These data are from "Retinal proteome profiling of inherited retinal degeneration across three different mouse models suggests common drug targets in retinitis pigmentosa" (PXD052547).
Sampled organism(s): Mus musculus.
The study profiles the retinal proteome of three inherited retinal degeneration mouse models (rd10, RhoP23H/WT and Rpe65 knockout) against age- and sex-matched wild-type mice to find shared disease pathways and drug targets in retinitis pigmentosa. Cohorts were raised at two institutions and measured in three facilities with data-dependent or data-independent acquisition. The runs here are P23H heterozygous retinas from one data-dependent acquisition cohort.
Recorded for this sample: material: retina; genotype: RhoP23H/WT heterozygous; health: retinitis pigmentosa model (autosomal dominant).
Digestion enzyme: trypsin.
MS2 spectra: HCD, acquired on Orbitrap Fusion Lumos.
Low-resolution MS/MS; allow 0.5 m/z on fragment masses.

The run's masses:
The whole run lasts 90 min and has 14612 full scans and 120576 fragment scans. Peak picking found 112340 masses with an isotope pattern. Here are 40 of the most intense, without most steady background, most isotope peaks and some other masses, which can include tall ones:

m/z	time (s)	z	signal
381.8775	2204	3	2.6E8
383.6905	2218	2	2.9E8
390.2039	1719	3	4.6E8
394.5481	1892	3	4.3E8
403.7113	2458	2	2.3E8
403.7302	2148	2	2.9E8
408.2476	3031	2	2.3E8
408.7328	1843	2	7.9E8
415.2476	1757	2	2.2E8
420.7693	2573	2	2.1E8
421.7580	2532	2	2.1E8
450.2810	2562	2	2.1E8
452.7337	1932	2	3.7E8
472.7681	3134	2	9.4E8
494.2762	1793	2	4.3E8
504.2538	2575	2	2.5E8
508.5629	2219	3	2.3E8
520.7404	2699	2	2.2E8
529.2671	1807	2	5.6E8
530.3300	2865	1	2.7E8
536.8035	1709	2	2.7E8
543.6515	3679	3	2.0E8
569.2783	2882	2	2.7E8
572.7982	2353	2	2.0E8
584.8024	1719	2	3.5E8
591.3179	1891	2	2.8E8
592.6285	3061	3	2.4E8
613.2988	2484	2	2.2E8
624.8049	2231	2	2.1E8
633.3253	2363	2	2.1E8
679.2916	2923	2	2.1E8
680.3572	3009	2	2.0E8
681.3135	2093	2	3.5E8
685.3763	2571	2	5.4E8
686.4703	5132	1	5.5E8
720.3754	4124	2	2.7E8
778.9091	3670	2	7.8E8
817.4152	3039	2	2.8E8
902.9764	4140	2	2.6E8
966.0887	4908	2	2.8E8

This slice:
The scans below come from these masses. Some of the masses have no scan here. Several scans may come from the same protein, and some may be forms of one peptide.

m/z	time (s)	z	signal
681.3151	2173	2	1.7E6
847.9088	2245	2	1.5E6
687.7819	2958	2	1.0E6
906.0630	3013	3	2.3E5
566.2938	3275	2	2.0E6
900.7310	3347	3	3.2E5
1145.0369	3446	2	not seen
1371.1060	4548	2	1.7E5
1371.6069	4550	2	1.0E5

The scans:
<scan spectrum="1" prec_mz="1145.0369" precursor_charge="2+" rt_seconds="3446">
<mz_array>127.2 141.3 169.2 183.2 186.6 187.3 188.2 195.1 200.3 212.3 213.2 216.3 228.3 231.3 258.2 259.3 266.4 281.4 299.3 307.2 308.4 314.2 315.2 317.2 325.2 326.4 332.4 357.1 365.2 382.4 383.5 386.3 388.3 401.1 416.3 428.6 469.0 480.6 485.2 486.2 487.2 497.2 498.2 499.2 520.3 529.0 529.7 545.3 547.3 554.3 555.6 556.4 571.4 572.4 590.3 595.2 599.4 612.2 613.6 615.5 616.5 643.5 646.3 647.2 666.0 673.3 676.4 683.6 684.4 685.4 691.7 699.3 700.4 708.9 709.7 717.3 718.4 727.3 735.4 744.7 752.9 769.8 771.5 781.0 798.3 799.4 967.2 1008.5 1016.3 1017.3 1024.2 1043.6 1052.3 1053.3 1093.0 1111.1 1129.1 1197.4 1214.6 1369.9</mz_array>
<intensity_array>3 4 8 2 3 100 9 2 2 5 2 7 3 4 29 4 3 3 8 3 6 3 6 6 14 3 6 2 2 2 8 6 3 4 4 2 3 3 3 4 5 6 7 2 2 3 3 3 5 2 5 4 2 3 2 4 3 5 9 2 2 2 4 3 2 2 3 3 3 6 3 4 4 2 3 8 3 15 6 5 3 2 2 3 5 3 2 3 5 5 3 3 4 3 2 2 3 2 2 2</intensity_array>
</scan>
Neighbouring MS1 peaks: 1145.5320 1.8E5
Assignment: NPLGDDDASATASK(+43.01)TETSQVAPA
Reliability: fairly confident
Peak identities:
187.3  y2
195.1  b2-NH3
258.2  y3
307.2  b3-H2O
325.2  b3
365.2  b4-NH3
485.2  y5
497.2  b5
554.3  y6-H2O
572.4  y6
595.2  b6-NH3
612.2  b6
673.3  y7
699.3  a7
727.3  b7
798.3  b8
799.4  b8 13C
1197.4  b13-H2O
1214.6  y12-H2O

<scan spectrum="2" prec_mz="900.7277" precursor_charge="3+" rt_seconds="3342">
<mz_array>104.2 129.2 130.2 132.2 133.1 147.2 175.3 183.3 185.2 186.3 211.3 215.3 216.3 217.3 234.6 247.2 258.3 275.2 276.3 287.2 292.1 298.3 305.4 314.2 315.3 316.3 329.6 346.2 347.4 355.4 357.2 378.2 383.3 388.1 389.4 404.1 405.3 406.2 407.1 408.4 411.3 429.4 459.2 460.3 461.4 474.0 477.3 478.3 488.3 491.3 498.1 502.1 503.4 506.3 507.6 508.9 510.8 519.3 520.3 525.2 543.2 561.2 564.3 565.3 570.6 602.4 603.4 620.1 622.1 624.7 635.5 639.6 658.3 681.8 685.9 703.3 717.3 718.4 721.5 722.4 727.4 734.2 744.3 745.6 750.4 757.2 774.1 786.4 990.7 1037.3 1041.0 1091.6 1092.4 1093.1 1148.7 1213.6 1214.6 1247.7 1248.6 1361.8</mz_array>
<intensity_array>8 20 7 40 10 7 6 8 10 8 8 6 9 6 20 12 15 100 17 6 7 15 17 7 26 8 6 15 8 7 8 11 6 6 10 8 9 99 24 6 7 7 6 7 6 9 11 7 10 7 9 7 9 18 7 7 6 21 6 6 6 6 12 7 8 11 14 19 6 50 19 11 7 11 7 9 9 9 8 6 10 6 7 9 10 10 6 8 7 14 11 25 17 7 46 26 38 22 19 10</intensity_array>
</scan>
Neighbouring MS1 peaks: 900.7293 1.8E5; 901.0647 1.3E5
Assignment: NC(+57.02)MLTTLC(+57.02)C(+57.02)GKNPLGDDDASATASK
Reliability: confident
Peak identities:
104.2  imm M
129.2  y1-H2O
147.2  y1
216.3  y2-H2O
247.2  a2
275.2  b2
287.2  y3-H2O
305.4  y3
378.2  a3
389.4  y4-NH3 or b3-NH3
406.2  y4 or b3
460.3  y5-NH3
477.3  y5
519.3  b4
520.3  b4 13C
564.3  y6
602.4  b5-H2O
603.4  b5-NH3
624.7  y13^2+
635.5  y7
703.3  b6-H2O
718.4  b12-H2O^2+
721.5  b6
727.4  b12^2+
745.6  y15^2+
750.4  y8
774.1  y16^2+
990.7  y19^2+
1037.3  y11
1041.0  y20^2+
1091.6  y21^2+
1213.6  y23^2+
1247.7  y13
1248.6  y13 13C
1361.8  y14

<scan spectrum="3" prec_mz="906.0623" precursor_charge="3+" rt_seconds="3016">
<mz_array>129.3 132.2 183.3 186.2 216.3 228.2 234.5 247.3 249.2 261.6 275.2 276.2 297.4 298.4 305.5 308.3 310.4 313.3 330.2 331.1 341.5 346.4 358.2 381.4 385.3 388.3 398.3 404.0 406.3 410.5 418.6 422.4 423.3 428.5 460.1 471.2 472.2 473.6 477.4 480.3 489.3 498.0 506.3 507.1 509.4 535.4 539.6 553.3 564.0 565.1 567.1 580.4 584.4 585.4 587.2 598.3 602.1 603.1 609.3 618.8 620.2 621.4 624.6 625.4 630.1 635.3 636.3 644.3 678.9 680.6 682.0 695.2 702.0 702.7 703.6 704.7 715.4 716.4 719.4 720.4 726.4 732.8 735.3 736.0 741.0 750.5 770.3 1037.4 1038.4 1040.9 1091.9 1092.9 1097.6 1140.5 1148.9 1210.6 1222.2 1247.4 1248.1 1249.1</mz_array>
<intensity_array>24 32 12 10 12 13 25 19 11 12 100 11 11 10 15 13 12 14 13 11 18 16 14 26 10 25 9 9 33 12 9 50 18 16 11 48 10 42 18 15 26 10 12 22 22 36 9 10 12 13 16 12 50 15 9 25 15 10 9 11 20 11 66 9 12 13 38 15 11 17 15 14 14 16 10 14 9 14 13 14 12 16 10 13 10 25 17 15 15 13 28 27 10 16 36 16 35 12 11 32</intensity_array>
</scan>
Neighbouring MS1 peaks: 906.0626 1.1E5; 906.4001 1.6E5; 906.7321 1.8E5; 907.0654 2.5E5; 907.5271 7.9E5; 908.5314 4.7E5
Compared with scan 2, the neutral mass is about 16.00 Da heavier. Shared peaks include that scan's b2, y5, y7, y8, y11, y13^2+ and y21^2+. Moved by the same mass: that scan's b4 to 535.4.
Assignment: NC(+57.02)M(+15.99)LTTLC(+57.02)C(+57.02)GKNPLGDDDASATASK
Reliability: confident
Peak identities:
247.3  a2
275.2  b2
406.3  y4
422.4  b3
423.3  b3 13C
477.4  y5
535.4  b4
624.6  y13^2+
635.3  y7
636.3  b5
719.4  b6-H2O
720.4  b6-NH3
750.5  y8
1037.4  y11
1091.9  y21^2+

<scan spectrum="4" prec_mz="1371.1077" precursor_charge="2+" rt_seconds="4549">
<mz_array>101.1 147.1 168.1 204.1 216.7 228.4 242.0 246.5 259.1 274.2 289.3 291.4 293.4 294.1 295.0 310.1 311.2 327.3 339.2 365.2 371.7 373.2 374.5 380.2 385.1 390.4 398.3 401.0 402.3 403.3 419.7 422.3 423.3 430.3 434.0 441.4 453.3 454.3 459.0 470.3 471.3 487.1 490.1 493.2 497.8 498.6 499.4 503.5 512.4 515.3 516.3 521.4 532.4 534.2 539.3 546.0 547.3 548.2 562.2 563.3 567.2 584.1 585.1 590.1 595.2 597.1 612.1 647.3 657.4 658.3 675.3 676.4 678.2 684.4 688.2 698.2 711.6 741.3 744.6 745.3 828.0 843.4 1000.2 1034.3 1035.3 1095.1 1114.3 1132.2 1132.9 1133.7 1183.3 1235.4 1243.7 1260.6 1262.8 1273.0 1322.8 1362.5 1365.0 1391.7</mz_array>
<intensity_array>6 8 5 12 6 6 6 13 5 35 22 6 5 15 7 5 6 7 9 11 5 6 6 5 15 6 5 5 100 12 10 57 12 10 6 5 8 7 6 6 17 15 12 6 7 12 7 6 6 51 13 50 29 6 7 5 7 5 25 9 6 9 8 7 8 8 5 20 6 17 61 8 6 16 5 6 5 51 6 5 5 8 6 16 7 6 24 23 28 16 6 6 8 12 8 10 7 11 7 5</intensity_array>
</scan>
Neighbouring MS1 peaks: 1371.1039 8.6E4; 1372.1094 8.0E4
Assignment: LC(+57.02)QLC(+57.02)PGC(+57.02)GC(+57.02)SSTQPFFGYVGAFK
Reliability: confident
Peak identities:
147.1  y1
274.2  b2
294.1  y2
365.2  y3
385.1  b3-NH3
402.3  b3
403.3  b3 13C
422.3  y4
423.3  y4 13C
515.3  b4
516.3  b4 13C
521.4  y5
647.3  a5
657.4  b5-H2O
658.3  b5-NH3
675.3  b5
676.4  b5 13C
684.4  y6
741.3  y7
1034.3  y19^2+
1114.3  y20^2+
1132.9  y10
1133.7  y10 13C
1243.7  y11-NH3
1260.6  y11

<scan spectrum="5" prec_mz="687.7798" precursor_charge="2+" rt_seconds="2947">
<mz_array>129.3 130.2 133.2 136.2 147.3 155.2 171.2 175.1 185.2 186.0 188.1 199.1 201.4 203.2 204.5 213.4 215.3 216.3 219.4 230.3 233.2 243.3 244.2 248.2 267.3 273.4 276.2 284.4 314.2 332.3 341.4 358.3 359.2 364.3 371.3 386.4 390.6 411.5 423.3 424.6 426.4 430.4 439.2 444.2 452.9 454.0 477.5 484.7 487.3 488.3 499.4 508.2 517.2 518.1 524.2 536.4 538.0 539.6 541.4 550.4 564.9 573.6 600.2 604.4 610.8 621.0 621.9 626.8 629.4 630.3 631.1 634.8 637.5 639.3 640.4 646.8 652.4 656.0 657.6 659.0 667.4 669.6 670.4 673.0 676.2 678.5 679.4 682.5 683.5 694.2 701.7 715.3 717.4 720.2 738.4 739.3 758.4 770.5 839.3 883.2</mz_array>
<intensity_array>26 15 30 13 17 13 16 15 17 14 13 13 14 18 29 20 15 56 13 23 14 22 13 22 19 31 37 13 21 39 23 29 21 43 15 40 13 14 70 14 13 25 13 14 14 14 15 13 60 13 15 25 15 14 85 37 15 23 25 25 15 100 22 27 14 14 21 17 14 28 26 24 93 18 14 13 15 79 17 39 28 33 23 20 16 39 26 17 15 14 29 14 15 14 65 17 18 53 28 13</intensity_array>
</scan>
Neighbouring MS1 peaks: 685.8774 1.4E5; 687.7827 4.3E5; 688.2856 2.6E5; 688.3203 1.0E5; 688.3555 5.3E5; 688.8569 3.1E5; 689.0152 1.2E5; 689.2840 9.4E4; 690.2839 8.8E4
Assignment: N(+0.98)C(+57.02)M(+15.99)LTTLC(+57.02)C(+57.02)GK
Reliability: confident
Peak identities:
129.3  y1-H2O
147.3  y1
204.5  y2
248.2  a2
276.2  b2
364.3  y3
423.3  b3
524.2  y4
536.4  b4
637.5  y5
678.5  p-H2O^2+
738.4  y6 or b6

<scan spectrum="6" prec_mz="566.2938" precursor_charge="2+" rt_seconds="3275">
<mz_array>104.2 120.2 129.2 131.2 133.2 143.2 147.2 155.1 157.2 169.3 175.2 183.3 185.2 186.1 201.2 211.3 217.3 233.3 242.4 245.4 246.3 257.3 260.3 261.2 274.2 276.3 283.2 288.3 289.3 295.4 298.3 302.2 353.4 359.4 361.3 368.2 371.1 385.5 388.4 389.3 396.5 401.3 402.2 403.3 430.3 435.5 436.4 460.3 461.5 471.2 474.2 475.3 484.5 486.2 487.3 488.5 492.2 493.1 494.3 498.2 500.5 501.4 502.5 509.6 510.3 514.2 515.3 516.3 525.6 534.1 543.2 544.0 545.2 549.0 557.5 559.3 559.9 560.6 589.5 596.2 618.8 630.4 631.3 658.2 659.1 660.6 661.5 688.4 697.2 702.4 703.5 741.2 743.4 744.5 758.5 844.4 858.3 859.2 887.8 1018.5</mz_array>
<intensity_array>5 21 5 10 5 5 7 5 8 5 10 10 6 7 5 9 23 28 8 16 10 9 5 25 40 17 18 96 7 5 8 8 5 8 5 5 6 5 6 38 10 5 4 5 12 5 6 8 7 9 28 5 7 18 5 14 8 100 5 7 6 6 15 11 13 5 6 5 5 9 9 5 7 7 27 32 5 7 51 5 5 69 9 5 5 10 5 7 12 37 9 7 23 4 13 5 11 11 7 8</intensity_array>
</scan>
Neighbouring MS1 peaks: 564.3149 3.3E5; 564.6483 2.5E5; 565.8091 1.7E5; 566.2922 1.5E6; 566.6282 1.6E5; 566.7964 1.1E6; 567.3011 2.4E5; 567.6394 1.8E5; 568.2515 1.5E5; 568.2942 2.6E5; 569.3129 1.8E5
Assignment: IC(+57.02)DIAAELAR
Reliability: confident
Peak identities:
157.2  y1-H2O
175.2  y1
274.2  b2
359.4  y3
361.3  a3
371.1  b3-H2O
389.3  b3
474.2  a4
488.5  y4
502.5  b4
557.5  p-H2O^2+
559.3  y5
630.4  y6
631.3  y6 13C
743.4  y7
744.5  y7 13C
1018.5  y9

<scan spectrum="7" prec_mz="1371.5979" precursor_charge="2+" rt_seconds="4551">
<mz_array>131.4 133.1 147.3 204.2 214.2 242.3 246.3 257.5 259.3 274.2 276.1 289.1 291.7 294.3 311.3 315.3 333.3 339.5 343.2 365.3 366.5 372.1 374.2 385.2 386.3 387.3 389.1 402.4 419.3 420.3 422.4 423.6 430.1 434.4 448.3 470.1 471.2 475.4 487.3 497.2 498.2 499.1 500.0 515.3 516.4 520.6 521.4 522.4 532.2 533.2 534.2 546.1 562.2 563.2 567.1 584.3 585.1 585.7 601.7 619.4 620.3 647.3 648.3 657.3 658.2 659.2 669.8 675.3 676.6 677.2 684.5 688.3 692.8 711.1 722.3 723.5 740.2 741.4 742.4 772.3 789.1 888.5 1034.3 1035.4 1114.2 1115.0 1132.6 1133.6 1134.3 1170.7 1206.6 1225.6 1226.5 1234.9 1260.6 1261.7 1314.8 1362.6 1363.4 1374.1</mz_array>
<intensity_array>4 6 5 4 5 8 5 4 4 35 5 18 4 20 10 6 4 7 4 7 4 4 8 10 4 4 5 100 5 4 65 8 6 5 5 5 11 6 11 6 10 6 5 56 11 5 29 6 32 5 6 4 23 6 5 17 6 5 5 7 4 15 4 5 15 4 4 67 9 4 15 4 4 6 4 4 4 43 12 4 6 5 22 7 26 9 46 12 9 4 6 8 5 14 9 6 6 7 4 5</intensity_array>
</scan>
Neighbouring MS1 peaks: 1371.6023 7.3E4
Compared with scan 4, the neutral mass is about 0.98 Da heavier. The peaks in common include that scan's y1, y2, y3, y4, y5, y6, y7 and y10.
Assignment: LC(+57.02)QLC(+57.02)PGC(+57.02)GC(+57.02)SSTQ(+0.98)PFFGYVGAFK
Reliability: fairly confident
Peak identities:
147.3  y1
246.3  a2
274.2  b2
294.3  y2
365.3  y3
374.2  a3
385.2  b3-NH3
386.3  b3-NH3 13C
422.4  y4
423.6  y4 13C
487.3  a4
498.2  b4-NH3
515.3  b4
516.4  b4 13C
521.4  y5
522.4  y5 13C
657.3  b5-H2O
658.2  b5-NH3
659.2  b5-NH3 13C
675.3  b5
684.5  y6
741.4  y7
742.4  y7 13C
888.5  y8
1132.6  y10
1133.6  y10 13C
1206.6  b10
1261.7  y11

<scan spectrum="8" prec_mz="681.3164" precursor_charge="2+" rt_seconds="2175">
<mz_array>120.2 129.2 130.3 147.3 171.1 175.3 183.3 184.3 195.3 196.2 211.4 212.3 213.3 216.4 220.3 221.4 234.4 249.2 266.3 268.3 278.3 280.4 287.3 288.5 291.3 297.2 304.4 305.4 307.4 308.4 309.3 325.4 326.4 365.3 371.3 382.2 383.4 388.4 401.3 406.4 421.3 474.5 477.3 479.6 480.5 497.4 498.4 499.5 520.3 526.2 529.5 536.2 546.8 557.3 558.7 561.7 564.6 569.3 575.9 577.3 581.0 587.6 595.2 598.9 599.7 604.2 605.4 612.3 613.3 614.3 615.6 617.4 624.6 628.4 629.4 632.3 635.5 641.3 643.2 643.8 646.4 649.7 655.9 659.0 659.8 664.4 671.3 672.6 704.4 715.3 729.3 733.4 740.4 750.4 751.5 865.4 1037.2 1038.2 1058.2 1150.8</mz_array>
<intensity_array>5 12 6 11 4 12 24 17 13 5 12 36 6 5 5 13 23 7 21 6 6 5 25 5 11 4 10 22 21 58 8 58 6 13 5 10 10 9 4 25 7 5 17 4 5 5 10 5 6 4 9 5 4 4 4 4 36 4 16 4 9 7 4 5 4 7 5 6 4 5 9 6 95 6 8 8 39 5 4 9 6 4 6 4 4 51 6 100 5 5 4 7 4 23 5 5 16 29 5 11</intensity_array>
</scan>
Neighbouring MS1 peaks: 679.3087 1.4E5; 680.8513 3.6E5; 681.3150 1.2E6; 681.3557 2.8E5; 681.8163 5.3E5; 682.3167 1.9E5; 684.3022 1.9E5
Relative to scan 2, the neutral mass is about 1338.54 Da lighter. The peaks in common include that scan's y1, y3, y5, y6, y7, y8 and y13^2+.
Assignment: NPLGDDDASATASK
Reliability: confident
Peak identities:
129.2  y1-H2O
147.3  y1
195.3  b2-NH3
212.3  b2
234.4  y2
287.3  y3-H2O
297.2  a3
305.4  y3
307.4  b3-H2O
308.4  b3-NH3
325.4  b3
365.3  b4-NH3
382.2  b4
388.4  y4-H2O
406.4  y4
477.3  y5
480.5  b5-NH3
497.4  b5
564.6  y6
575.9  y12^2+
612.3  b6
615.6  y13-H2O^2+
624.6  y13^2+
635.5  y7
672.6  p-H2O^2+
750.4  y8
751.5  y8 13C
1150.8  y12

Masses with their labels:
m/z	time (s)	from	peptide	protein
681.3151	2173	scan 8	NPLGDDDASATASK	Rho
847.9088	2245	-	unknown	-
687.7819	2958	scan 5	N(+0.98)C(+57.02)M(+15.99)LTTLC(+57.02)C(+57.02)GK	Rho
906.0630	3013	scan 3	NC(+57.02)M(+15.99)LTTLC(+57.02)C(+57.02)GKNPLGDDDASATASK	Rho
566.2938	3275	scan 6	IC(+57.02)DIAAELAR	Ipo5
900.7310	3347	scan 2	NC(+57.02)MLTTLC(+57.02)C(+57.02)GKNPLGDDDASATASK	Rho
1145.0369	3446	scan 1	NPLGDDDASATASK(+43.01)TETSQVAPA	Rho
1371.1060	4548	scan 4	LC(+57.02)QLC(+57.02)PGC(+57.02)GC(+57.02)SSTQPFFGYVGAFK	Tf
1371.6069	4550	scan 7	LC(+57.02)QLC(+57.02)PGC(+57.02)GC(+57.02)SSTQ(+0.98)PFFGYVGAFK	Tf

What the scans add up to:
- Scans 1, 2, 3, 5 and 8: 4 peptides of Rhodopsin (Rho, P15409). These scans cover residues 315-348 of its 348 residues.